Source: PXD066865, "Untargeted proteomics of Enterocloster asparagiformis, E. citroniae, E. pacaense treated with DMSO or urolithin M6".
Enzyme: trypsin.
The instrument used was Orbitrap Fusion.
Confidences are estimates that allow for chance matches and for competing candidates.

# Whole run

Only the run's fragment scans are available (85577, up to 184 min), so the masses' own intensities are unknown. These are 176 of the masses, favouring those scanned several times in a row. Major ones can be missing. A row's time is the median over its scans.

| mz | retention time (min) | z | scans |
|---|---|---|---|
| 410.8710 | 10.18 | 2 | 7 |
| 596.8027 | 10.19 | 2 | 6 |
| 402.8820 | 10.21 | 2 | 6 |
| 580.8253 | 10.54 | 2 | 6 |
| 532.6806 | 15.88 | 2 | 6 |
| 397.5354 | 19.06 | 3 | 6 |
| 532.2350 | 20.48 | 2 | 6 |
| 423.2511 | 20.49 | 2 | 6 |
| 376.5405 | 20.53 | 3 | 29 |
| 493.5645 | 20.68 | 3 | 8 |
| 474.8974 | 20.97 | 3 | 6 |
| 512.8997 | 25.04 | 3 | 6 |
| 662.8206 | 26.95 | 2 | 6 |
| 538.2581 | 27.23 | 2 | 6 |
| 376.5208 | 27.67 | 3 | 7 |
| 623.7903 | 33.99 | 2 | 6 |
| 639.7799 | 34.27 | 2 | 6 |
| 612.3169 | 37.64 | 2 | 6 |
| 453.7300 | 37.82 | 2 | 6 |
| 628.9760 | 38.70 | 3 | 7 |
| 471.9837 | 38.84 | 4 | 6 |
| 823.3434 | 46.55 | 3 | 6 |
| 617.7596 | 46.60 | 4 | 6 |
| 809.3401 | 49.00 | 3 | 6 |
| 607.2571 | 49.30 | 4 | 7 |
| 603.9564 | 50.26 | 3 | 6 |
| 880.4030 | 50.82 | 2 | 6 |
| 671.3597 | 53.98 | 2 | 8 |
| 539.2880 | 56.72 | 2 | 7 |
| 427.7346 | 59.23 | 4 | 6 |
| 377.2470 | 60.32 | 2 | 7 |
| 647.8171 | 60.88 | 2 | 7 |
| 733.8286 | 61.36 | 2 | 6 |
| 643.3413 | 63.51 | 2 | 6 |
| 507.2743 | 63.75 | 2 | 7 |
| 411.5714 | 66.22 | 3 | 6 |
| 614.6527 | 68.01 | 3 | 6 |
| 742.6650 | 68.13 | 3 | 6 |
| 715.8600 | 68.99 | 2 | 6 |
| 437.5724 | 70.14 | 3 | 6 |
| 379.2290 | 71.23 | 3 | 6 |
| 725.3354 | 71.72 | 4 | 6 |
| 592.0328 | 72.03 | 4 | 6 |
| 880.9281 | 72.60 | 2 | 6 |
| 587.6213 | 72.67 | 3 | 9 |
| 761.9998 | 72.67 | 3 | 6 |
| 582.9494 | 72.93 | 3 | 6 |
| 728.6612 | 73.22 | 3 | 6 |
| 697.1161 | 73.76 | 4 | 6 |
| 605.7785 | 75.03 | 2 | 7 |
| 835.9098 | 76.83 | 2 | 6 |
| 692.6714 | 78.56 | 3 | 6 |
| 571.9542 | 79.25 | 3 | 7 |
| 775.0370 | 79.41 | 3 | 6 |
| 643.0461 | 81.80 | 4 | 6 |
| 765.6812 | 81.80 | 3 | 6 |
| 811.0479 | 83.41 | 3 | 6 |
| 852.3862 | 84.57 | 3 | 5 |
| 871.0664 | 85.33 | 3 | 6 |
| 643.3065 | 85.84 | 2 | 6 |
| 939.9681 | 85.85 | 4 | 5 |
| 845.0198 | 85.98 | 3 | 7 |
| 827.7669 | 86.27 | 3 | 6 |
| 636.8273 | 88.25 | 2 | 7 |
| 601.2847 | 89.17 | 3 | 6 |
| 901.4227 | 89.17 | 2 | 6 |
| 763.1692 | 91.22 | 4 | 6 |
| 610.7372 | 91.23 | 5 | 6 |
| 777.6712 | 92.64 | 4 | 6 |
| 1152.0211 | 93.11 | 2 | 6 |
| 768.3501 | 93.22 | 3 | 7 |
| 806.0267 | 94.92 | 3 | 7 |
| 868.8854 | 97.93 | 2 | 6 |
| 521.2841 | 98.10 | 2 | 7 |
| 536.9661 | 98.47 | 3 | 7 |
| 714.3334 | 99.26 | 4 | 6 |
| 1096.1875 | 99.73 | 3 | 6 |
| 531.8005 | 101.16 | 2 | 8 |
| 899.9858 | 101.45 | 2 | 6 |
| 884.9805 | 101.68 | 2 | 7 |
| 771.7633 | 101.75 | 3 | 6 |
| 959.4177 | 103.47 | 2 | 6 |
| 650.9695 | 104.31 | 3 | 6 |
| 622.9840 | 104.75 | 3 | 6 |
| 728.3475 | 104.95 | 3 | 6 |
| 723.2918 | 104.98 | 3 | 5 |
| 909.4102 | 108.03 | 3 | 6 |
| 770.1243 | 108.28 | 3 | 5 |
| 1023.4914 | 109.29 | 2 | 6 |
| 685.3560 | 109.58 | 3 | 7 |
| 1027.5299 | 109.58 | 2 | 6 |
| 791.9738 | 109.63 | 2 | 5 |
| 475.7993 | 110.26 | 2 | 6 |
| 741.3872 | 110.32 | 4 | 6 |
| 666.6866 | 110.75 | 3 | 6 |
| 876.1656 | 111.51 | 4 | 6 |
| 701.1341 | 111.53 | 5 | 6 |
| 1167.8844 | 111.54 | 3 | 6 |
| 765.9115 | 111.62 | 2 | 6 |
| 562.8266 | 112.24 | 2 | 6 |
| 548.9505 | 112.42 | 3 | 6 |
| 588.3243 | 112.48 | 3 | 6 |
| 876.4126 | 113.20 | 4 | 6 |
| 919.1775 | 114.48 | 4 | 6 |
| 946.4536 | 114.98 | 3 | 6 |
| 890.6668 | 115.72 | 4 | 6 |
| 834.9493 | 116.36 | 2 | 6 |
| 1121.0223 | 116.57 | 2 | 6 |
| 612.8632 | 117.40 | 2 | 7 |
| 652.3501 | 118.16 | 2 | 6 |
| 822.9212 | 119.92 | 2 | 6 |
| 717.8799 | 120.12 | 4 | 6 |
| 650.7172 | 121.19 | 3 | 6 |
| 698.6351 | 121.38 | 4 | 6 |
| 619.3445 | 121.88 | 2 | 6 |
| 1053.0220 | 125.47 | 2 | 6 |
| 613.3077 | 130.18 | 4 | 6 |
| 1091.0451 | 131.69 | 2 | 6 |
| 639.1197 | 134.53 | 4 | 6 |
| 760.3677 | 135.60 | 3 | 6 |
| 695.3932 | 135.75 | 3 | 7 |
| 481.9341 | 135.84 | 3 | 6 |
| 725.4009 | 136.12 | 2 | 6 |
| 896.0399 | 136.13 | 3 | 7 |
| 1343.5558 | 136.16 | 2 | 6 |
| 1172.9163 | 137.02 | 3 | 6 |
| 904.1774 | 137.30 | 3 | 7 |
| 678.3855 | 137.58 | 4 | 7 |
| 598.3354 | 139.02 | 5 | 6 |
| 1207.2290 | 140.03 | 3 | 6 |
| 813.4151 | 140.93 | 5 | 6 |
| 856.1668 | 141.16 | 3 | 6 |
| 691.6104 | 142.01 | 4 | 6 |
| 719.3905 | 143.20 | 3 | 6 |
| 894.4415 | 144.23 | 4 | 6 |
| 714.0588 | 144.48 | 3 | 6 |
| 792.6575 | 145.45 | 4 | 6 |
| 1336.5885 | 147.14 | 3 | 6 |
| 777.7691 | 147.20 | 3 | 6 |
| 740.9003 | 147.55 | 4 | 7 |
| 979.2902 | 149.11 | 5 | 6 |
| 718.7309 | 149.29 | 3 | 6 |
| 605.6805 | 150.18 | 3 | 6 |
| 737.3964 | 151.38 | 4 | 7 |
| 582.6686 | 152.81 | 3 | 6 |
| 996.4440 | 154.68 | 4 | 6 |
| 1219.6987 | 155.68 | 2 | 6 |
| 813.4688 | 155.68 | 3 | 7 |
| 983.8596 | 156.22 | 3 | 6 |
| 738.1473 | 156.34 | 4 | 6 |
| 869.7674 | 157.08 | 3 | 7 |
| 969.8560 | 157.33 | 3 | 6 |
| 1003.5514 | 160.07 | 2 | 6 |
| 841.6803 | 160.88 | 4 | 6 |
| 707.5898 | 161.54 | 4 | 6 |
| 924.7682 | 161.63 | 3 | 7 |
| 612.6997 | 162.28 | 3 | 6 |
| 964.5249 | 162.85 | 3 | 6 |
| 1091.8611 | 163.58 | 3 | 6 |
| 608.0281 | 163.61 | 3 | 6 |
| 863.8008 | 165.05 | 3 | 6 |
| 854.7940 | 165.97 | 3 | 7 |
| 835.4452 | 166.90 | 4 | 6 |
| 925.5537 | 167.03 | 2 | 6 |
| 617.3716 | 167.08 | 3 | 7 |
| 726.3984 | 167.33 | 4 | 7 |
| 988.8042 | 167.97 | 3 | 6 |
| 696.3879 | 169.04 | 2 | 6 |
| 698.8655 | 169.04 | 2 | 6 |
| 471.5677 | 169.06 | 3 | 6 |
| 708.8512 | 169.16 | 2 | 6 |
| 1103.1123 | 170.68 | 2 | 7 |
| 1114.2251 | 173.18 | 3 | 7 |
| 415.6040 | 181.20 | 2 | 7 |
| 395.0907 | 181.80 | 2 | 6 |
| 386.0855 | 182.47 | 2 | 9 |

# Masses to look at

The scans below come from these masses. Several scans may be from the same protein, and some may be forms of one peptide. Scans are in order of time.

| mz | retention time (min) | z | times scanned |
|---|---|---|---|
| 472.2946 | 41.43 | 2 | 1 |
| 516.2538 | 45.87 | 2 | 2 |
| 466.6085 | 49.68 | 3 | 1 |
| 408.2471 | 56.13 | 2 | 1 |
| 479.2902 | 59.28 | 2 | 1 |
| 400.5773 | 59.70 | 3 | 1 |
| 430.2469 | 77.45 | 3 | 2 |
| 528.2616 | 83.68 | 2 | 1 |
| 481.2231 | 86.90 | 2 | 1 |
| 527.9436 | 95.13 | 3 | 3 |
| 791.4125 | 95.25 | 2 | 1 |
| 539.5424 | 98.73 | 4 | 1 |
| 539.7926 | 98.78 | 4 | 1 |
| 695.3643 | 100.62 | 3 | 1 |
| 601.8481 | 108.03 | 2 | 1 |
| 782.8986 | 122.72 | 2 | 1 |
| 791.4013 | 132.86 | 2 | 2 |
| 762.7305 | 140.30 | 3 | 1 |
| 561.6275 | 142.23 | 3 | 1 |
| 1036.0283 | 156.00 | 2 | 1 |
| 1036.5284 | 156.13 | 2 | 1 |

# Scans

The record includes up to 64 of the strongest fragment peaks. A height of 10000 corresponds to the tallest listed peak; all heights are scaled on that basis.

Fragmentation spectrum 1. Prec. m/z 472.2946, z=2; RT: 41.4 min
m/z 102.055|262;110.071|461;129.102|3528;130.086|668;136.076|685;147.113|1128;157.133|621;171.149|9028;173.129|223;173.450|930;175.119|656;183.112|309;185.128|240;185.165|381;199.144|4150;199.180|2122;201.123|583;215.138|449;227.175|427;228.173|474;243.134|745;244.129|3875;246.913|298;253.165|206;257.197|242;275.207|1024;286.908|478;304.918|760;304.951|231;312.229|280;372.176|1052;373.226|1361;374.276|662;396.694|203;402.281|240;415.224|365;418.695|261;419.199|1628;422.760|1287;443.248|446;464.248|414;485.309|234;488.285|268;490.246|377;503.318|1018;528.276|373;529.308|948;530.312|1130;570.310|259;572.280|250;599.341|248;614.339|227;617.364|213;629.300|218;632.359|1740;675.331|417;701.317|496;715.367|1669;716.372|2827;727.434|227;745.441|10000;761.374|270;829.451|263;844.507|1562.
Ions assigned:
| m/z | ion |
|---|---|
| 102.055 | imm(E) |
| 129.102 | y1-H2O |
| 130.086 | y1-NH3 |
| 147.113 | y1 |
| 171.149 | a2 |
| 199.144 | b2 |
| 215.138 | internal LE-CO |
| 243.134 | internal LE |
| 257.197 | y2-H2O |
| 275.207 | y2 |
| 312.229 | b3 |
| 372.176 | internal LEE |
| 373.226 | y6²⁺ |
| 374.276 | y3 |
| 422.760 | y7²⁺ |
| 485.309 | y4-H2O |
| 503.318 | y4 |
| 570.310 | b5 |
| 632.359 | y5 |
| 727.434 | y6-H2O |
| 745.441 | y6 |
| 844.507 | y7 |
Putative IDs:
1. VVLEEVKK [0.99]
From: Methionine--tRNA ligase (metG, A0ABV2FWE5, Enterocloster citroniae)

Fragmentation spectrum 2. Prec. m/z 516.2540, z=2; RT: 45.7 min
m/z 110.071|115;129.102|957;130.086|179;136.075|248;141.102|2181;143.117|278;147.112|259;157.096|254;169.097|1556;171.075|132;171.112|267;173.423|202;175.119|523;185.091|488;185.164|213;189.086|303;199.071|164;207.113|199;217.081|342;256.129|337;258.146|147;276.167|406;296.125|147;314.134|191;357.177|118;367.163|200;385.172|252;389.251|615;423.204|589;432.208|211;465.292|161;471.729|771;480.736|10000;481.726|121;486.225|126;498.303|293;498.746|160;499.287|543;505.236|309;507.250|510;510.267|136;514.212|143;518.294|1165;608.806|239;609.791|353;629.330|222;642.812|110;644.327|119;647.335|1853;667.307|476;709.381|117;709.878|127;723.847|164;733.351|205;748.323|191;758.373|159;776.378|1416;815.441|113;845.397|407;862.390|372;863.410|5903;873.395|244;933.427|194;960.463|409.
Ions assigned:
| m/z | ion |
|---|---|
| 141.102 | a2 |
| 157.096 | internal PS-CO |
| 169.097 | b2 |
| 175.119 | y1 |
| 185.091 | internal PS |
| 189.086 | internal SE-CO |
| 199.071 | internal SE-H2O |
| 217.081 | internal SE |
| 256.129 | b3 |
| 276.167 | y2 |
| 296.125 | internal PSE-H2O |
| 314.134 | internal PSE |
| 357.177 | a4 |
| 367.163 | b4-H2O |
| 385.172 | b4 |
| 389.251 | y3 |
| 423.204 | y7-H2O²⁺ |
| 432.208 | y7²⁺ |
| 471.729 | y8-H2O²⁺ |
| 480.736 | y8²⁺ |
| 507.250 | precursor-H2O²⁺ |
| 514.212 | b5 |
| 518.294 | y4 |
| 629.330 | y5-H2O |
| 647.335 | y5 |
| 758.373 | y6-H2O |
| 776.378 | y6 |
| 845.397 | y7-H2O |
| 863.410 | y7 |
| 960.463 | y8 |
Putative IDs:
1. APSEEELTR [0.99]
From: Transketolase, thiamine diphosphate binding domain protein (CLOSTASPAR_01050, C0CVP7, [Clostridium] asparagiforme)

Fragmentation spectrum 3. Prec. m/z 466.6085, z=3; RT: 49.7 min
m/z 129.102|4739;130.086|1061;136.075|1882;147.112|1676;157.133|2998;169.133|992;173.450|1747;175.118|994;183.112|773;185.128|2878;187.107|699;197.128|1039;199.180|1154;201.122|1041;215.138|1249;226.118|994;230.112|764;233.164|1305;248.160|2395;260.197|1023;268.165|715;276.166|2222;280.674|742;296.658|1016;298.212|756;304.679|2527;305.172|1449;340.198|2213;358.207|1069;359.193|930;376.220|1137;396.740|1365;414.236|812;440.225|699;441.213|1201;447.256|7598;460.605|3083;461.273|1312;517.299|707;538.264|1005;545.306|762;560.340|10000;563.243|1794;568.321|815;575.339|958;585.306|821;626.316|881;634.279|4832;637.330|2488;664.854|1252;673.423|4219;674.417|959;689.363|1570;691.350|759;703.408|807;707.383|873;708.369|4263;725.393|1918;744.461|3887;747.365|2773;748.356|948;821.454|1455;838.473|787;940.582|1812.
Ions assigned:
| m/z | ion |
|---|---|
| 129.102 | y1-H2O |
| 130.086 | y1-NH3 |
| 147.112 | y1 |
| 157.133 | internal AI-CO |
| 169.133 | internal PV-CO |
| 185.128 | internal AI |
| 197.128 | internal PV |
| 230.112 | internal QT |
| 248.160 | y2 |
| 268.165 | internal PVA |
| 280.674 | y5²⁺ |
| 298.212 | internal AII |
| 340.198 | internal NKP |
| 358.207 | y3-H2O |
| 359.193 | y3-NH3 |
| 376.220 | y3 |
| 414.236 | internal IAQT |
| 440.225 | b4-H2O |
| 441.213 | b4-NH3 |
| 447.256 | y4 |
| 460.605 | precursor-H2O³⁺ |
| 538.264 | b5-NH3 |
| 560.340 | y5 |
| 637.330 | b6-NH3 |
| 673.423 | y6 |
| 707.383 | b7-H2O |
| 708.369 | b7-NH3 |
| 725.393 | b7 |
| 744.461 | y7 |
| 821.454 | b8-NH3 |
| 838.473 | b8 |
| 940.582 | y9 |
Putative IDs:
1. QSNKPVAIIAQTK [0.99]
From: Transketolase, thiamine diphosphate binding domain protein (CLOSTASPAR_01050, C0CVP7, [Clostridium] asparagiforme)

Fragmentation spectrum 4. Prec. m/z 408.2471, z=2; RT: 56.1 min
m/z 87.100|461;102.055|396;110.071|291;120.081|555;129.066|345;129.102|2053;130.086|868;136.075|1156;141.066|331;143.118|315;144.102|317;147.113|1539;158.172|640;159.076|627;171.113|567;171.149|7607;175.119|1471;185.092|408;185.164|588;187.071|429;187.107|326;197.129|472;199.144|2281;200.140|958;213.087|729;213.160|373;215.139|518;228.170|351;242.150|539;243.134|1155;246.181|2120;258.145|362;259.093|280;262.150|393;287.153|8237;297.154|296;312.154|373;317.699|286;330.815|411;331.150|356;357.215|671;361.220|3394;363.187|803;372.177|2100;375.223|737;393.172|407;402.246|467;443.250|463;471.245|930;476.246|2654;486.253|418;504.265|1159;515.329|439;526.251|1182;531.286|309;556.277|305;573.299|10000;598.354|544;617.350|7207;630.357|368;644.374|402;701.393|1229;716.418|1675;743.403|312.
Compared with scan 1, the neutral mass is about 128.10 Da lighter. Recurring here: that scan's b2 and y1. Shifted by that mass: scan 1's y3 to 246.181 (y2 here), y4 to 375.223 (y3 here), y5 to 504.265 (y4 here), y6 to 617.350 (y5 here), y7 to 716.418 (y6 here).
Ions assigned:
| m/z | ion |
|---|---|
| 102.055 | imm(E) |
| 129.102 | y1-H2O |
| 130.086 | y1-NH3 |
| 147.113 | y1 |
| 171.149 | a2 |
| 199.144 | b2 |
| 228.170 | y2-H2O |
| 246.181 | y2 |
| 357.215 | y3-H2O |
| 372.177 | internal LEE |
| 375.223 | y3 |
| 471.245 | internal VLEE |
| 486.253 | y4-H2O |
| 504.265 | y4 |
| 617.350 | y5 |
| 716.418 | y6 |
Putative IDs:
1. VVLEEVK [0.98]
From: Methionine--tRNA ligase (metG, A0ABV2FWE5, Enterocloster citroniae)
Likely interfering peptide: AGLPDVSR [z=2] - b2 129.066, y1 175.119, b3 242.150, y2 262.150, y3 361.220, y4 476.246, y5 573.299, y7 743.403

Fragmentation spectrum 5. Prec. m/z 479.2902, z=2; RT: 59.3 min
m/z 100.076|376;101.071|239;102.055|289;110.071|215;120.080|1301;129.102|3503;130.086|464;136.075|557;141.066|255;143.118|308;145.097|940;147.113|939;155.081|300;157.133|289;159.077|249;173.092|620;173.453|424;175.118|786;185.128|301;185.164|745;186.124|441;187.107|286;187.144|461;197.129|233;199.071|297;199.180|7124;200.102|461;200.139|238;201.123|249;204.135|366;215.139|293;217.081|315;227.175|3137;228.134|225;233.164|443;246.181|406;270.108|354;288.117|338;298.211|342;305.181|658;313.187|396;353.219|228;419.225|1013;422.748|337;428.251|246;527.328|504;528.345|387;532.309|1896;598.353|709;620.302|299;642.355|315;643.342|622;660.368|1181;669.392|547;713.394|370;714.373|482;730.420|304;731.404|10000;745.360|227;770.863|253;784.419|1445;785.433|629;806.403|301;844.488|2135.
Ions assigned:
| m/z | ion |
|---|---|
| 101.071 | imm(Q) |
| 129.102 | y1-H2O |
| 130.086 | y1-NH3 |
| 141.066 | internal TG-H2O |
| 147.113 | y1 |
| 157.133 | internal LA-CO |
| 159.077 | internal TG |
| 185.128 | internal LA |
| 186.124 | y2-H2O |
| 187.107 | y2-NH3 |
| 199.180 | a2 |
| 200.102 | internal AQ |
| 200.139 | internal LN-CO |
| 204.135 | y2 |
| 227.175 | b2 |
| 228.134 | internal LN |
| 298.211 | b3 |
| 305.181 | y3 |
| 313.187 | internal LAQ |
| 419.225 | y4 |
| 422.748 | y8²⁺ |
| 532.309 | y5 |
| 642.355 | y6-H2O |
| 643.342 | y6-NH3 |
| 660.368 | y6 |
| 713.394 | y7-H2O |
| 714.373 | y7-NH3 |
| 731.404 | y7 |
| 844.488 | y8 |
Putative IDs:
1. ILAQLNTGK [0.99]
From: Methionine--tRNA ligase (metG, A0ABV2FWE5, Enterocloster citroniae)

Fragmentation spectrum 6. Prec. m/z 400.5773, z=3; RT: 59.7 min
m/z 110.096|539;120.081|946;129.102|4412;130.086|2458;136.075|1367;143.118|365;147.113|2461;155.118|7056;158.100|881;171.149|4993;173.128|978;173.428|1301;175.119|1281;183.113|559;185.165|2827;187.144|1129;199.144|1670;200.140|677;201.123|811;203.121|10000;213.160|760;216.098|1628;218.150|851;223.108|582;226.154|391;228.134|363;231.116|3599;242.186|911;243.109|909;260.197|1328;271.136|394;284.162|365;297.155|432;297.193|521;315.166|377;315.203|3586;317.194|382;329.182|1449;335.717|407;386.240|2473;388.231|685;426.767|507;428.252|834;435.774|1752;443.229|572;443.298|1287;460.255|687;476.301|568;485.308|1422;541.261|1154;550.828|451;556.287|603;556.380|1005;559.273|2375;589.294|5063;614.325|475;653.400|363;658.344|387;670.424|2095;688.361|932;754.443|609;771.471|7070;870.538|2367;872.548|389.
Ions assigned:
| m/z | ion |
|---|---|
| 129.102 | y1-H2O |
| 130.086 | y1-NH3 |
| 147.113 | y1 |
| 171.149 | internal VV-CO |
| 199.144 | internal VV |
| 200.140 | y2-H2O |
| 201.123 | y2-NH3 |
| 203.121 | a2 |
| 216.098 | internal TN |
| 218.150 | y2 |
| 226.154 | internal KP |
| 228.134 | internal NL |
| 231.116 | b2 |
| 242.186 | internal LK |
| 297.155 | internal VTN-H2O |
| 297.193 | y3-H2O |
| 315.166 | internal VTN |
| 315.203 | y3 |
| 329.182 | internal TNL |
| 335.717 | y6²⁺ |
| 386.240 | y7²⁺ |
| 426.767 | y8-H2O²⁺ |
| 428.252 | internal VTNL |
| 435.774 | y8²⁺ |
| 443.298 | y4 |
| 476.301 | y9-H2O²⁺ |
| 485.308 | y9²⁺ |
| 550.828 | y10²⁺ |
| 556.380 | y5 |
| 653.400 | y6-NH3 |
| 670.424 | y6 |
| 754.443 | y7-NH3 |
| 771.471 | y7 |
| 870.538 | y8 |
Putative IDs:
1. VMVVTNLKPAK [0.99]
From: Methionine--tRNA ligase (metG, A0ABV2FWE5, Enterocloster citroniae)

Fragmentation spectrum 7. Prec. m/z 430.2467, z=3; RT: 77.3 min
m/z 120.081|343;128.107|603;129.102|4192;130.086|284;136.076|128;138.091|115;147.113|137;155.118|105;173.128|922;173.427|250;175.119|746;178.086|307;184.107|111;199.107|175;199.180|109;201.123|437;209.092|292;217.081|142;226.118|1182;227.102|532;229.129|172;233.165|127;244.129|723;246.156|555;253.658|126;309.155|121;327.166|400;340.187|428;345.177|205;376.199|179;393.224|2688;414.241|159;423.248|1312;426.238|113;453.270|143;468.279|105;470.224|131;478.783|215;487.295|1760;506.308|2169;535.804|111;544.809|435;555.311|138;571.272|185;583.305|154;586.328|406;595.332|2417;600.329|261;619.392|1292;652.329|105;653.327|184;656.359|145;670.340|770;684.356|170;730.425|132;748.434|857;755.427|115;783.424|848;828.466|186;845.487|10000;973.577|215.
Ions assigned:
| m/z | ion |
|---|---|
| 120.081 | imm(F) |
| 173.128 | a2 |
| 175.119 | y1 |
| 199.107 | internal PE-CO |
| 201.123 | b2 |
| 209.092 | internal PE-H2O |
| 217.081 | internal TD |
| 227.102 | internal PE |
| 229.129 | y2-NH3 |
| 244.129 | internal DK |
| 246.156 | y2 |
| 253.658 | y4²⁺ |
| 327.166 | internal TDK-H2O |
| 340.187 | internal PEI |
| 345.177 | internal TDK |
| 376.199 | y3-NH3 |
| 393.224 | y3 |
| 414.241 | y7-H2O²⁺ |
| 423.248 | y7²⁺ |
| 426.238 | b4-H2O |
| 453.270 | internal PEIL |
| 468.279 | internal KPEI |
| 470.224 | internal DKPE |
| 478.783 | y8-NH3²⁺ |
| 487.295 | y8²⁺ |
| 506.308 | y4 |
| 535.804 | y9-H2O²⁺ |
| 544.809 | y9²⁺ |
| 586.328 | y10-H2O²⁺ |
| 595.332 | y10²⁺ |
| 619.392 | y5 |
| 652.329 | b6-H2O |
| 670.340 | b6 |
| 730.425 | y6-H2O |
| 748.434 | y6 |
| 755.427 | a7 |
| 783.424 | b7 |
| 828.466 | y7-NH3 |
| 845.487 | y7 |
| 973.577 | y8 |
Putative IDs:
1. VTDKPEILFAR [0.99]
From: Methionine--tRNA ligase (metG, A0ABV2FWE5, Enterocloster citroniae)

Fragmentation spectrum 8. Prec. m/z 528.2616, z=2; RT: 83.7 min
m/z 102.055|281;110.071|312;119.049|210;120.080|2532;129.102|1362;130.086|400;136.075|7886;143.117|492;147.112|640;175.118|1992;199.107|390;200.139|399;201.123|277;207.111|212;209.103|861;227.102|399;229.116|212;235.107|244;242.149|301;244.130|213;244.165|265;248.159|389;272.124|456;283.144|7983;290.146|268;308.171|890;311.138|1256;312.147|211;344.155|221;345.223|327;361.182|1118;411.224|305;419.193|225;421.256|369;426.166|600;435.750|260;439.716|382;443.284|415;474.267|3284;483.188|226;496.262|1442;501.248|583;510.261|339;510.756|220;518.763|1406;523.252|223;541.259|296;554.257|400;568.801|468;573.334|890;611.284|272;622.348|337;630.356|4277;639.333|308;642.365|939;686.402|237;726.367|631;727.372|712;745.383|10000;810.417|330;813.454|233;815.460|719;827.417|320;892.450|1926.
Ions assigned:
| m/z | ion |
|---|---|
| 120.080 | imm(F) |
| 136.075 | imm(Y) |
| 175.118 | y1 |
| 272.124 | internal DGV |
| 283.144 | a2 |
| 290.146 | y2 |
| 311.138 | b2 |
| 344.155 | y3-NH3 |
| 361.182 | y3 |
| 419.193 | internal FDGV |
| 426.166 | b3 |
| 474.267 | y4 |
| 483.188 | b4 |
| 573.334 | y5 |
| 630.356 | y6 |
| 727.372 | y7-H2O |
| 745.383 | y7 |
| 892.450 | y8 |
Putative IDs:
1. YFDGVIADR [0.99]
From: Methionine--tRNA ligase (metG, A0ABV2FWE5, Enterocloster citroniae)

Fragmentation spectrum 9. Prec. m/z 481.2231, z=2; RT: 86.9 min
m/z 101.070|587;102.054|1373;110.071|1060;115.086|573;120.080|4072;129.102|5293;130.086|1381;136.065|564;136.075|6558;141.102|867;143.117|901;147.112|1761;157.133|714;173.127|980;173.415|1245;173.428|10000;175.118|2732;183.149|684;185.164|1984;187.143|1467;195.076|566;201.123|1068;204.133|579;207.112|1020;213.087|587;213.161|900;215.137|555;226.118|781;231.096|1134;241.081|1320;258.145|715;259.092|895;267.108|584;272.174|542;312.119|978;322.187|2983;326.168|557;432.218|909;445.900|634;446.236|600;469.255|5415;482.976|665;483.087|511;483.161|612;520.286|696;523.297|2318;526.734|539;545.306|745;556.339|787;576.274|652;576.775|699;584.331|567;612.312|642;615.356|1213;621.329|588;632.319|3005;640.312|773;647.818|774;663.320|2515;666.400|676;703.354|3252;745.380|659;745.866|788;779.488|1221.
Ions assigned:
| m/z | ion |
|---|---|
| 102.054 | a1 |
| 120.080 | imm(F) |
| 136.075 | imm(Y) |
| 175.118 | y1 |
| 231.096 | a2 |
| 241.081 | b2-H2O |
| 259.092 | b2 |
| 312.119 | b3-H2O |
| 322.187 | y2 |
| 469.255 | y3 |
| 632.319 | y4 |
| 703.354 | y5 |
Putative IDs:
1. EEAYFFR [0.90]
From: Methionine--tRNA ligase (metG, A0ABV2FWE5, Enterocloster citroniae)

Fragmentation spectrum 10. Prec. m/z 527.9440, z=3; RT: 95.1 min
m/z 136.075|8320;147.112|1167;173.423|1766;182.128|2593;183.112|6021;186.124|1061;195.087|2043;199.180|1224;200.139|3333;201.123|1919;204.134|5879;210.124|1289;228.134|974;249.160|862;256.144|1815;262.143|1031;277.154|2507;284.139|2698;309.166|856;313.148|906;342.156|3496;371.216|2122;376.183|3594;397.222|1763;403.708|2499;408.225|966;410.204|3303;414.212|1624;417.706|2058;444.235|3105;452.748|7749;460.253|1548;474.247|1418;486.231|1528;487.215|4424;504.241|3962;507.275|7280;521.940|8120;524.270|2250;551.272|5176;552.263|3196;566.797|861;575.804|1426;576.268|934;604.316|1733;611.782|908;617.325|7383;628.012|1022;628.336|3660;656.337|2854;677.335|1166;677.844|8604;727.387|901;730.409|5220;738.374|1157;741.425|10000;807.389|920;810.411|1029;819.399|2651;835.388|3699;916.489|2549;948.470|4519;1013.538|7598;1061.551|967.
Ions assigned:
| m/z | ion |
|---|---|
| 147.112 | y1 |
| 186.124 | y2-H2O |
| 195.087 | internal GH |
| 200.139 | a2 |
| 204.134 | y2 |
| 210.124 | b2-H2O |
| 228.134 | b2 |
| 256.144 | internal PW-CO |
| 284.139 | internal PW |
| 309.166 | y6²⁺ |
| 342.156 | internal FGH |
| 376.183 | y4 |
| 397.222 | internal PWL |
| 414.212 | b4-H2O |
| 417.706 | b7-H2O²⁺ |
| 474.247 | b8-H2O²⁺ |
| 486.231 | y5-H2O |
| 487.215 | y5-NH3 |
| 504.241 | y5 |
| 507.275 | y9²⁺ |
| 521.940 | precursor-H2O³⁺ |
| 551.272 | b5-H2O |
| 566.797 | y10-H2O²⁺ |
| 575.804 | y10²⁺ |
| 604.316 | y11²⁺ |
| 617.325 | y6 |
| 677.844 | y12²⁺ |
| 727.387 | y13²⁺ |
| 730.409 | y7 |
| 835.388 | b7-NH3 |
| 916.489 | y8 |
| 948.470 | b8-NH3 |
| 1013.538 | y9 |
| 1061.551 | b9-NH3 |
Putative IDs:
1. QVFGHPWLLQGDGK [0.99]
From: Methionine--tRNA ligase (metG, A0ABV2FWE5, Enterocloster citroniae)

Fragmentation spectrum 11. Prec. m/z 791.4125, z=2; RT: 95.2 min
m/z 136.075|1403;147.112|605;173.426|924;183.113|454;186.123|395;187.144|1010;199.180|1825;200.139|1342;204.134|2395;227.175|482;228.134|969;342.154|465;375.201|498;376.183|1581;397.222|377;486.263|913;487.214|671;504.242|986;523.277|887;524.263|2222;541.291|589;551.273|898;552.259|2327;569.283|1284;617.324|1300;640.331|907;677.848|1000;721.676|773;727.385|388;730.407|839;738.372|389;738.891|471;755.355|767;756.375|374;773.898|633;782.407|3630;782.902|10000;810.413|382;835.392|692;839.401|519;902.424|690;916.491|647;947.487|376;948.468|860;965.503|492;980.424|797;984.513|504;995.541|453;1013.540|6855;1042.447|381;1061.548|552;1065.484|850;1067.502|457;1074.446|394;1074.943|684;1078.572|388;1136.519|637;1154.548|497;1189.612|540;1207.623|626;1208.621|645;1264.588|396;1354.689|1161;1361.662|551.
The same neutral mass as scan 10, in a different charge state and at about the same time. Shared peaks include scan 10's y4, y5, y6, y7, y8, y9, y12²⁺ and y13²⁺.
Ions assigned:
| m/z | ion |
|---|---|
| 147.112 | y1 |
| 186.123 | y2-H2O |
| 199.180 | internal LL-CO |
| 200.139 | a2 |
| 204.134 | y2 |
| 227.175 | internal LL |
| 228.134 | b2 |
| 342.154 | internal FGH |
| 375.201 | b3 |
| 376.183 | y4 |
| 397.222 | internal PWL |
| 487.214 | y5-NH3 |
| 504.242 | y5 |
| 541.291 | a5 |
| 551.273 | b5-H2O |
| 552.259 | b5-NH3 |
| 569.283 | b5 |
| 617.324 | y6 |
| 677.848 | y12²⁺ |
| 727.385 | y13²⁺ |
| 730.407 | y7 |
| 782.407 | precursor-H2O²⁺ |
| 782.902 | precursor-NH3²⁺ |
| 835.392 | b7-NH3 |
| 916.491 | y8 |
| 947.487 | b8-H2O |
| 948.468 | b8-NH3 |
| 965.503 | b8 |
| 1013.540 | y9 |
| 1061.548 | b9-NH3 |
| 1078.572 | b9 |
| 1189.612 | b10-NH3 |
| 1207.623 | y11 |
| 1208.621 | y11 iso1 |
| 1354.689 | y12 |
| 1361.662 | b12-NH3 |
Putative IDs:
1. QVFGHPWLLQGDGK [0.99]
From: Methionine--tRNA ligase (metG, A0ABV2FWE5, Enterocloster citroniae)

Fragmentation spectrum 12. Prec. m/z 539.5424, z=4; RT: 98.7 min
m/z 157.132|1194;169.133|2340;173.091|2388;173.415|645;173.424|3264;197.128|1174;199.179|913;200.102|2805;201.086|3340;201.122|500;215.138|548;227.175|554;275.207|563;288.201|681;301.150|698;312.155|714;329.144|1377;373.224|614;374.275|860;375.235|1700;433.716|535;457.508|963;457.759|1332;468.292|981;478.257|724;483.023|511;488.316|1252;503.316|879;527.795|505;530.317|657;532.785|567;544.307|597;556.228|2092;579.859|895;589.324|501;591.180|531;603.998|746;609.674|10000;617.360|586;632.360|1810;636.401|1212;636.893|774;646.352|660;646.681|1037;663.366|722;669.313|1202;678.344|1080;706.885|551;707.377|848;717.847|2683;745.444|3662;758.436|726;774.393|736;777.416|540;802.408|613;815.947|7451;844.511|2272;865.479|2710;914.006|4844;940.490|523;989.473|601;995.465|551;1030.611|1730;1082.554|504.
Against scan 1, this peptide measures about 1211.57 Da heavier. Recurring here: that scan's y2, y3, y4, y5, y6, y6²⁺ and y7.
Ions assigned:
| m/z | ion |
|---|---|
| 169.133 | internal PV-CO |
| 173.091 | internal AE-CO |
| 197.128 | internal PV |
| 200.102 | b3 |
| 201.086 | internal AE |
| 275.207 | y2 |
| 301.150 | a4 |
| 312.155 | internal PVD |
| 329.144 | b4 |
| 373.224 | y6²⁺ |
| 374.275 | y3 |
| 503.316 | y4 |
| 556.228 | internal PVDED |
| 579.859 | y10²⁺ |
| 609.674 | y16³⁺ |
| 632.360 | y5 |
| 636.401 | y11²⁺ |
| 745.444 | y6 |
| 758.436 | y13²⁺ |
| 815.947 | y14²⁺ |
| 844.511 | y7 |
| 865.479 | y15²⁺ |
| 914.006 | y16²⁺ |
| 1030.611 | y9 |
Putative IDs:
1. GAAEPVDEDLKSVVLEEVKK [0.99]
From: Methionine--tRNA ligase (metG, A0ABV2FWE5, Enterocloster citroniae)

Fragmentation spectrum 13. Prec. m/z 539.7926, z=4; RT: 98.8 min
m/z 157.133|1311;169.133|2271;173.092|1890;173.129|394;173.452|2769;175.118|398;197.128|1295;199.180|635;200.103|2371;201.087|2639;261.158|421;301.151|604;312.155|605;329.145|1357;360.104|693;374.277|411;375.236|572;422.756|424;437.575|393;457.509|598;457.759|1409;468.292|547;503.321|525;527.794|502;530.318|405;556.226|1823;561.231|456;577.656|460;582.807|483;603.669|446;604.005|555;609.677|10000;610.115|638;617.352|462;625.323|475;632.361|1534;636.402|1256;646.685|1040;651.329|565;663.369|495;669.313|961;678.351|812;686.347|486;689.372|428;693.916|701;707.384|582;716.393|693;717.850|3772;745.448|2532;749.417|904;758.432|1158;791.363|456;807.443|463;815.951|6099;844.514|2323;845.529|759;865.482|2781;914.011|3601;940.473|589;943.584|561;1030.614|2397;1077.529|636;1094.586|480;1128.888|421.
Ions assigned:
| m/z | ion |
|---|---|
| 169.133 | internal PV-CO |
| 173.092 | internal AE-CO |
| 197.128 | internal PV |
| 200.103 | b3 |
| 201.087 | internal AE |
| 301.151 | a4 |
| 312.155 | internal PVD |
| 329.145 | b4 |
| 360.104 | internal DED |
| 374.277 | y3 |
| 422.756 | y7²⁺ |
| 503.321 | y4 |
| 556.226 | internal PVDED |
| 609.677 | y16³⁺ |
| 632.361 | y5 |
| 636.402 | y11²⁺ |
| 669.313 | internal PVDEDL |
| 693.916 | y12²⁺ |
| 745.448 | y6 |
| 758.432 | y13²⁺ |
| 807.443 | y14-NH3²⁺ |
| 815.951 | y14²⁺ |
| 844.514 | y7 |
| 865.482 | y15²⁺ |
| 914.011 | y16²⁺ |
| 943.584 | y8 |
| 1030.614 | y9 |
Putative IDs:
1. GAAEPVDEDLKSVVLEEVKK picked at isotope +1 [0.99]
From: Methionine--tRNA ligase (metG, A0ABV2FWE5, Enterocloster citroniae)

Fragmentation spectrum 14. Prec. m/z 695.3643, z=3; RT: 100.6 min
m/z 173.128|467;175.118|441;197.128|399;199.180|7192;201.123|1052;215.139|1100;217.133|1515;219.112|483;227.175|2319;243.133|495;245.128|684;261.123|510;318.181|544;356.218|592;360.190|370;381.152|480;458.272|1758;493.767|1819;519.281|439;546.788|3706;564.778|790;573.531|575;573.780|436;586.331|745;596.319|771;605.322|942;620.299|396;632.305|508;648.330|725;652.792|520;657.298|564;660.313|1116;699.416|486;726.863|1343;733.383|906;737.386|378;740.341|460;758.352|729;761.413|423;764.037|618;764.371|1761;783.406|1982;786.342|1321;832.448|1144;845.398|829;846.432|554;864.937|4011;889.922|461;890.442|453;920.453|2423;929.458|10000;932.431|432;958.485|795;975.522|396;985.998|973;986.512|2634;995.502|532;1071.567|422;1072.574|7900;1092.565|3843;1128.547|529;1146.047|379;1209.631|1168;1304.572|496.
Ions assigned:
| m/z | ion |
|---|---|
| 175.118 | y1 |
| 197.128 | internal PV |
| 199.180 | a2 |
| 215.139 | internal IE-CO |
| 227.175 | b2 |
| 243.133 | internal IE |
| 356.218 | b3 |
| 381.152 | internal NEH |
| 458.272 | y4 |
| 519.281 | b4 |
| 586.331 | y5 |
| 596.319 | y10-H2O²⁺ |
| 605.322 | y10²⁺ |
| 699.416 | y6 |
| 726.863 | y12²⁺ |
| 783.406 | y13²⁺ |
| 864.937 | y14²⁺ |
| 920.453 | y15-H2O²⁺ |
| 929.458 | y15²⁺ |
| 975.522 | y8 |
| 985.998 | y16²⁺ |
| 1072.574 | y9 |
| 1209.631 | y10 |
Putative IDs:
1. LIEYINEHPEFIQPVSR [0.99]
From: Methionine--tRNA ligase (metG, A0ABV2FWE5, Enterocloster citroniae)

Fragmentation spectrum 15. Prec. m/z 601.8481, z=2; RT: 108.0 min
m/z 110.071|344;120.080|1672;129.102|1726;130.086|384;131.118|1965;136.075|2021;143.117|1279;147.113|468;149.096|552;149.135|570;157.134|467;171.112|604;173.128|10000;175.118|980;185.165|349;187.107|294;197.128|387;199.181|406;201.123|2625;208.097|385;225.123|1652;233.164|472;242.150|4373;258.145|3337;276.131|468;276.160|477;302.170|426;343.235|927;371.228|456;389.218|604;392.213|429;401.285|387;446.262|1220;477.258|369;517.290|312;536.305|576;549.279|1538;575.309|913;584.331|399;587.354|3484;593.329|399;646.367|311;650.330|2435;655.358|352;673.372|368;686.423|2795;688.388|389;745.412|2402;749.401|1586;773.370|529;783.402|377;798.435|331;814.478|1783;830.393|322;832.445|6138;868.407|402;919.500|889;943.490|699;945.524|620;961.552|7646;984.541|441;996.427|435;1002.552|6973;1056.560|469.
Ions assigned:
| m/z | ion |
|---|---|
| 120.080 | imm(F) |
| 175.118 | y1 |
| 225.123 | b2-NH3 |
| 242.150 | b2 |
| 389.218 | b3 |
| 401.285 | y3 |
| 536.305 | y9-H2O²⁺ |
| 587.354 | y5 |
| 593.329 | precursor-NH3²⁺ |
| 655.358 | b6-H2O |
| 673.372 | b6 |
| 686.423 | y6 |
| 814.478 | y7 |
| 961.552 | y8 |
Putative IDs:
1. LQFQVGEIIR [0.99]
From: Methionine--tRNA ligase (metG, A0ABV2FWE5, Enterocloster citroniae)

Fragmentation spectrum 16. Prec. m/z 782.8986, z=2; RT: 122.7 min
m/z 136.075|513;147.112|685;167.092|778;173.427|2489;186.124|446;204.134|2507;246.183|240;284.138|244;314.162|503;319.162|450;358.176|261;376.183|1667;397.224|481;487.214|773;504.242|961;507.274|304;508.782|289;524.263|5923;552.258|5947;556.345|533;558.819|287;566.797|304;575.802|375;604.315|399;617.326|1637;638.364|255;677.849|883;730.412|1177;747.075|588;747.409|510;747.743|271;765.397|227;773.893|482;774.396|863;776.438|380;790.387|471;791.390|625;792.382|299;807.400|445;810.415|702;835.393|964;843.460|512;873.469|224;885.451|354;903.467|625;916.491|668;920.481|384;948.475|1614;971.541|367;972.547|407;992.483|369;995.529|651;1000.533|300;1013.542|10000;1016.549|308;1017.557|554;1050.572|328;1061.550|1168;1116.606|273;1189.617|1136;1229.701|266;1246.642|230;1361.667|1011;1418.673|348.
Relative to scan 10, this peptide measures about 17.03 Da lighter. Shared peaks include scan 10's y6, y7, y8, y9, y9²⁺, y10²⁺, y11²⁺ and y12²⁺.
Ions assigned:
| m/z | ion |
|---|---|
| 147.112 | y1 |
| 186.124 | y2-H2O |
| 204.134 | y2 |
| 284.138 | internal PW |
| 319.162 | y3 |
| 358.176 | b3 |
| 376.183 | y4 |
| 397.224 | internal PWL |
| 487.214 | y5-NH3 |
| 504.242 | y5 |
| 507.274 | y9²⁺ |
| 524.263 | a5 |
| 552.258 | b5 |
| 566.797 | y10-H2O²⁺ |
| 575.802 | y10²⁺ |
| 604.315 | y11²⁺ |
| 617.326 | y6 |
| 638.364 | internal PWLLQ |
| 677.849 | y12²⁺ |
| 730.412 | y7 |
| 773.893 | precursor-H2O²⁺ |
| 774.396 | precursor-H2O²⁺ iso1 |
| 807.400 | a7 |
| 835.393 | b7 |
| 916.491 | y8 |
| 920.481 | a8 |
| 948.475 | b8 |
| 995.529 | y9-H2O |
| 1013.542 | y9 |
| 1061.550 | b9 |
| 1189.617 | b10 |
| 1246.642 | b11 |
| 1361.667 | b12 |
Putative IDs:
1. [Gln->pyro-Glu]-QVFGHPWLLQGDGK [0.99]
From: Methionine--tRNA ligase (metG, A0ABV2FWE5, Enterocloster citroniae)
Likely interfering peptide: RYANIGDIIVASVKDATPGGVVK [z=3] - y2 246.183, y6 556.345, b7 790.387, y9 843.460, b8 903.467, b9 1016.549

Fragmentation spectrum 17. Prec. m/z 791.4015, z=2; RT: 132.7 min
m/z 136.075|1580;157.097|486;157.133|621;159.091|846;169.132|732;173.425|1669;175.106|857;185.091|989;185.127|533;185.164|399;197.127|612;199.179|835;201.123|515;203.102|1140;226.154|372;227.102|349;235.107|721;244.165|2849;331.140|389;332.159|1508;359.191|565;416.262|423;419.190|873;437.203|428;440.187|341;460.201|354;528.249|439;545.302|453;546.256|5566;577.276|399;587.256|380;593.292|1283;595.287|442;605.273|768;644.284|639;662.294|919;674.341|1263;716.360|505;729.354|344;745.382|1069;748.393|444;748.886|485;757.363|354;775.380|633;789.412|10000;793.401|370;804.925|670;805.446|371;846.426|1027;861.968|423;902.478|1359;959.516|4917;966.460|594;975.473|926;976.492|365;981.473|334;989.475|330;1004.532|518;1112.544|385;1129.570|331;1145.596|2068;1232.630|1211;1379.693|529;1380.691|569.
Ions assigned:
| m/z | ion |
|---|---|
| 159.091 | imm(W) |
| 169.132 | internal PV-CO |
| 175.106 | a2 |
| 185.091 | b2-H2O |
| 197.127 | internal PV |
| 203.102 | b2 |
| 226.154 | y2-H2O |
| 235.107 | internal FS |
| 244.165 | y2 |
| 331.140 | internal SWG |
| 332.159 | b3-H2O |
| 359.191 | y3 |
| 419.190 | b4-H2O |
| 437.203 | b4 |
| 546.256 | internal PVSFD |
| 593.292 | y5 |
| 605.273 | b5-H2O |
| 662.294 | b6-H2O |
| 775.380 | b7-H2O |
| 789.412 | y7 |
| 959.516 | y9 |
| 1145.596 | y10 |
| 1232.630 | y11 |
| 1379.693 | y12 |
| 1380.691 | y12 iso1 |
Putative IDs:
1. TTFSWGIPVSFDPK [0.99]
From: Methionine--tRNA ligase (metG, A0ABV2FWE5, Enterocloster citroniae)

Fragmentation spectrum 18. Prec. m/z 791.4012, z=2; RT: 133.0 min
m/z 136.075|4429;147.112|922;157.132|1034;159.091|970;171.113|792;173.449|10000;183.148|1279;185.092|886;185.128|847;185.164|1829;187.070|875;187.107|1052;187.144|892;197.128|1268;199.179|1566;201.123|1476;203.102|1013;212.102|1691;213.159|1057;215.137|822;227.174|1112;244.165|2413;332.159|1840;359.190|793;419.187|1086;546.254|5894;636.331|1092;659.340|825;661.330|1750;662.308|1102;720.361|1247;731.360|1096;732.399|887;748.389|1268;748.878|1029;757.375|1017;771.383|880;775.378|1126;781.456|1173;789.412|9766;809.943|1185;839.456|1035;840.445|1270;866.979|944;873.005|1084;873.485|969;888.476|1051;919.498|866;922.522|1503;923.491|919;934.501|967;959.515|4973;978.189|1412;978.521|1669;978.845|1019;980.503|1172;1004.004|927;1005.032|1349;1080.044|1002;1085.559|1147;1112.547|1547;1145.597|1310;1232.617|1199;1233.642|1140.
Same precursor as scan 17 and at about the same time. Recurring here: scan 17's b2, y2, y3, y7, y9, y10 and y11.
Ions assigned:
| m/z | ion |
|---|---|
| 147.112 | y1 |
| 159.091 | imm(W) |
| 185.092 | b2-H2O |
| 203.102 | b2 |
| 244.165 | y2 |
| 332.159 | b3-H2O |
| 359.190 | y3 |
| 419.187 | b4-H2O |
| 546.254 | internal PVSFD |
| 775.378 | b7-H2O |
| 789.412 | y7 |
| 959.515 | y9 |
| 1145.597 | y10 |
| 1232.617 | y11 |
Putative IDs:
1. TTFSWGIPVSFDPK [0.99]
From: Methionine--tRNA ligase (metG, A0ABV2FWE5, Enterocloster citroniae)

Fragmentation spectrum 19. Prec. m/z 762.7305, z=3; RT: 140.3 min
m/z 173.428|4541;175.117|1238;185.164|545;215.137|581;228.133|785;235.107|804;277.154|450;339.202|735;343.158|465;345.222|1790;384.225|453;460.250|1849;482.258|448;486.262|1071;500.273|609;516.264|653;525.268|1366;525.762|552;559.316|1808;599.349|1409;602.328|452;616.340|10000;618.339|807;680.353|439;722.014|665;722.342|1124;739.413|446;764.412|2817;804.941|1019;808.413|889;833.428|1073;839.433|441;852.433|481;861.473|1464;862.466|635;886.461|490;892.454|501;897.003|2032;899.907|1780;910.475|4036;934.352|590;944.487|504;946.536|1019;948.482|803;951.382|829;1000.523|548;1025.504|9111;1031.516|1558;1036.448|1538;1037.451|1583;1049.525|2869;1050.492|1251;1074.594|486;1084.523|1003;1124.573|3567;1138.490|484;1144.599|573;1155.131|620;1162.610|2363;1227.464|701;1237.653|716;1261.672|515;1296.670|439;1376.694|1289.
Ions assigned:
| m/z | ion |
|---|---|
| 175.117 | y1 |
| 215.137 | internal TL |
| 235.107 | internal YA |
| 277.154 | internal LY |
| 343.158 | internal GVDA |
| 345.222 | y3 |
| 384.225 | internal GNVL |
| 460.250 | y4 |
| 486.262 | b5 |
| 516.264 | b10-H2O²⁺ |
| 525.268 | b10²⁺ |
| 559.316 | y5 |
| 599.349 | b6 |
| 616.340 | y6 |
| 892.454 | y8-H2O |
| 910.475 | y8 |
| 948.482 | b9 |
| 1025.504 | y9 |
| 1031.516 | b10-H2O |
| 1049.525 | b10 |
| 1124.573 | y10 |
| 1144.599 | b11-H2O |
| 1162.610 | b11 |
| 1237.653 | y11 |
| 1261.672 | b12 |
| 1376.694 | b13 |
Putative IDs:
1. SKGNVLYADTLVDFFGVDAVR [0.99]
From: Methionine--tRNA ligase (metG, A0ABV2FWE5, Enterocloster citroniae)

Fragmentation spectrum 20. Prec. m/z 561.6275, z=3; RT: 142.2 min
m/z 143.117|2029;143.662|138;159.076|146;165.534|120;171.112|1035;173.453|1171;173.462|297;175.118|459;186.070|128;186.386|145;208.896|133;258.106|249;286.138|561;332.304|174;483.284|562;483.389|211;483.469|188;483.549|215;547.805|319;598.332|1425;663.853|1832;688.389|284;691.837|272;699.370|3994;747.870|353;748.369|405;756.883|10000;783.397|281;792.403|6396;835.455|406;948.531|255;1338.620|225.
Ions assigned:
| m/z | ion |
|---|---|
| 143.117 | a2 |
| 171.112 | b2 |
| 175.118 | y1 |
| 258.106 | internal ADA |
| 286.138 | b3 |
| 483.284 | y7²⁺ |
| 547.805 | y8²⁺ |
| 598.332 | y9²⁺ |
| 663.853 | y10²⁺ |
| 688.389 | y5-NH3 |
| 699.370 | y11²⁺ |
| 747.870 | y12-H2O²⁺ |
| 748.369 | y12-NH3²⁺ |
| 756.883 | y12²⁺ |
| 783.397 | y13-H2O²⁺ |
| 792.403 | y13²⁺ |
| 835.455 | y6-NH3 |
| 948.531 | y7-NH3 |
Putative IDs:
1. VADAMTEIFNIFRR [0.99]
From: Methionine--tRNA ligase (metG, A0ABV2FWE5, Enterocloster citroniae)

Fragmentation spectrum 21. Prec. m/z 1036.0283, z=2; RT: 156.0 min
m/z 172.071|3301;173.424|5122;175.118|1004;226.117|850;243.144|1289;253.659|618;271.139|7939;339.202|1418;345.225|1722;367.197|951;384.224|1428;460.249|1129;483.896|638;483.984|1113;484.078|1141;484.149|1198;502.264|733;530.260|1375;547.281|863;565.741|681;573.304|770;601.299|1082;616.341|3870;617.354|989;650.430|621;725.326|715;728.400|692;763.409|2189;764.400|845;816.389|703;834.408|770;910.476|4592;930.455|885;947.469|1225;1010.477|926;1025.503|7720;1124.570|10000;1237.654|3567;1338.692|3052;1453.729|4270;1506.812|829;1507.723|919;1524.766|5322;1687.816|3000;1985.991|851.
Relative to scan 19, this peptide measures about 215.13 Da lighter. Shared peaks include scan 19's y1, y3, y4, y6, y8, y9, y10 and y11. Moved by the same mass: that scan's b5 to 271.139 (b3 here), b6 to 384.224 (b4 here), b10 to 834.408 (b8 here), b11 to 947.469 (b9 here).
Ions assigned:
| m/z | ion |
|---|---|
| 172.071 | b2 |
| 175.118 | y1 |
| 243.144 | a3 |
| 271.139 | b3 |
| 345.225 | y3 |
| 367.197 | b4-NH3 |
| 384.224 | b4 |
| 460.249 | y4 |
| 530.260 | b5-NH3 |
| 547.281 | b5 |
| 601.299 | b6-NH3 |
| 616.341 | y6 |
| 763.409 | y7 |
| 816.389 | b8-H2O |
| 834.408 | b8 |
| 910.476 | y8 |
| 930.455 | b9-NH3 |
| 947.469 | b9 |
| 1025.503 | y9 |
| 1124.570 | y10 |
| 1237.654 | y11 |
| 1338.692 | y12 |
| 1453.729 | y13 |
| 1507.723 | y14-NH3 |
| 1524.766 | y14 |
| 1687.816 | y15 |
Putative IDs:
1. GNVLYADTLVDFFGVDAVR [0.99]
From: Methionine--tRNA ligase (metG, A0ABV2FWE5, Enterocloster citroniae)

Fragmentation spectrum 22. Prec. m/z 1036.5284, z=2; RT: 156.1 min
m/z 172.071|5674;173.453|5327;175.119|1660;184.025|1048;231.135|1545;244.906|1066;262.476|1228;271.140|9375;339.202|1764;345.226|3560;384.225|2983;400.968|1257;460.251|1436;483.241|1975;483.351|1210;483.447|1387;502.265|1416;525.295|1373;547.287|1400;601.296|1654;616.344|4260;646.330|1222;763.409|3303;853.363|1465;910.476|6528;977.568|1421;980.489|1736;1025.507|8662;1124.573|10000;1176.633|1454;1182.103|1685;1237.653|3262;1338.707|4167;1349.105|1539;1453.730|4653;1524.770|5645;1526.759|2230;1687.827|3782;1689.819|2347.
Ions assigned:
| m/z | ion |
|---|---|
| 172.071 | b2 |
| 175.119 | y1 |
| 271.140 | b3 |
| 345.226 | y3 |
| 384.225 | b4 |
| 460.251 | y4 |
| 547.287 | b5 |
| 601.296 | b6-NH3 |
| 616.344 | y6 |
| 763.409 | y7 |
| 910.476 | y8 |
| 1025.507 | y9 |
| 1124.573 | y10 |
| 1237.653 | y11 |
| 1338.707 | y12 |
| 1453.730 | y13 |
| 1524.770 | y14 |
| 1687.827 | y15 |
Putative IDs:
1. GNVLYADTLVDFFGVDAVR picked at isotope +1 [0.99]
From: Methionine--tRNA ligase (metG, A0ABV2FWE5, Enterocloster citroniae)

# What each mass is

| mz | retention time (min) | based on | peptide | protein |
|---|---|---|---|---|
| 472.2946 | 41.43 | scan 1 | VVLEEVKK | metG |
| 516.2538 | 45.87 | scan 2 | APSEEELTR | Transketolase, thiamine diphosphate binding domain protein (C0CVP7) |
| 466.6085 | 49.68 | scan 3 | QSNKPVAIIAQTK | Transketolase, thiamine diphosphate binding domain protein (C0CVP7) |
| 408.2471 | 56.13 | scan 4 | VVLEEVK | metG |
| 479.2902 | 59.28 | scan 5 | ILAQLNTGK | metG |
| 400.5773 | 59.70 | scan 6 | VMVVTNLKPAK | metG |
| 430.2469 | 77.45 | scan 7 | VTDKPEILFAR | metG |
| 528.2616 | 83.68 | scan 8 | YFDGVIADR | metG |
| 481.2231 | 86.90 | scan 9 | EEAYFFR | metG |
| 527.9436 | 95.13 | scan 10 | QVFGHPWLLQGDGK | metG |
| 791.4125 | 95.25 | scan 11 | QVFGHPWLLQGDGK | metG |
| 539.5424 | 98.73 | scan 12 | GAAEPVDEDLKSVVLEEVKK | metG |
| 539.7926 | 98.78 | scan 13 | GAAEPVDEDLKSVVLEEVKK picked at isotope +1 | metG |
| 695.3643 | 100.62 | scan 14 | LIEYINEHPEFIQPVSR | metG |
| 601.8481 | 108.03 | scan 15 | LQFQVGEIIR | metG |
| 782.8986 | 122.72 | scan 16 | [Gln->pyro-Glu]-QVFGHPWLLQGDGK | metG |
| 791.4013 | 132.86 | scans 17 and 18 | TTFSWGIPVSFDPK | metG |
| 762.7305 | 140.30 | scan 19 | SKGNVLYADTLVDFFGVDAVR | metG |
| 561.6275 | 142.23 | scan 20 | VADAMTEIFNIFRR | metG |
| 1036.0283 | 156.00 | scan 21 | GNVLYADTLVDFFGVDAVR | metG |
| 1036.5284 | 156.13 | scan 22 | GNVLYADTLVDFFGVDAVR picked at isotope +1 | metG |

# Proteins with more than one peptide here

- Scans 1, 4, 5, 6, 7, 8, 9, 10, 11, 12, 13, 14, 15, 16, 17, 18, 19, 20, 21 and 22: 15 peptides of Methionine--tRNA ligase (metG, A0ABV2FWE5, Enterocloster citroniae). These scans cover residues 160-166, 174-190, 211-224, 290-303, 307-327, 373-401, 411-424, 476-484, 502-512, 573-582 and 624-634 of its 670 residues.
- Scans 2 and 3: 2 peptides of Transketolase, thiamine diphosphate binding domain protein (CLOSTASPAR_01050, C0CVP7, [Clostridium] asparagiforme). These scans cover residues 213-225 and 243-251 of its 260 residues.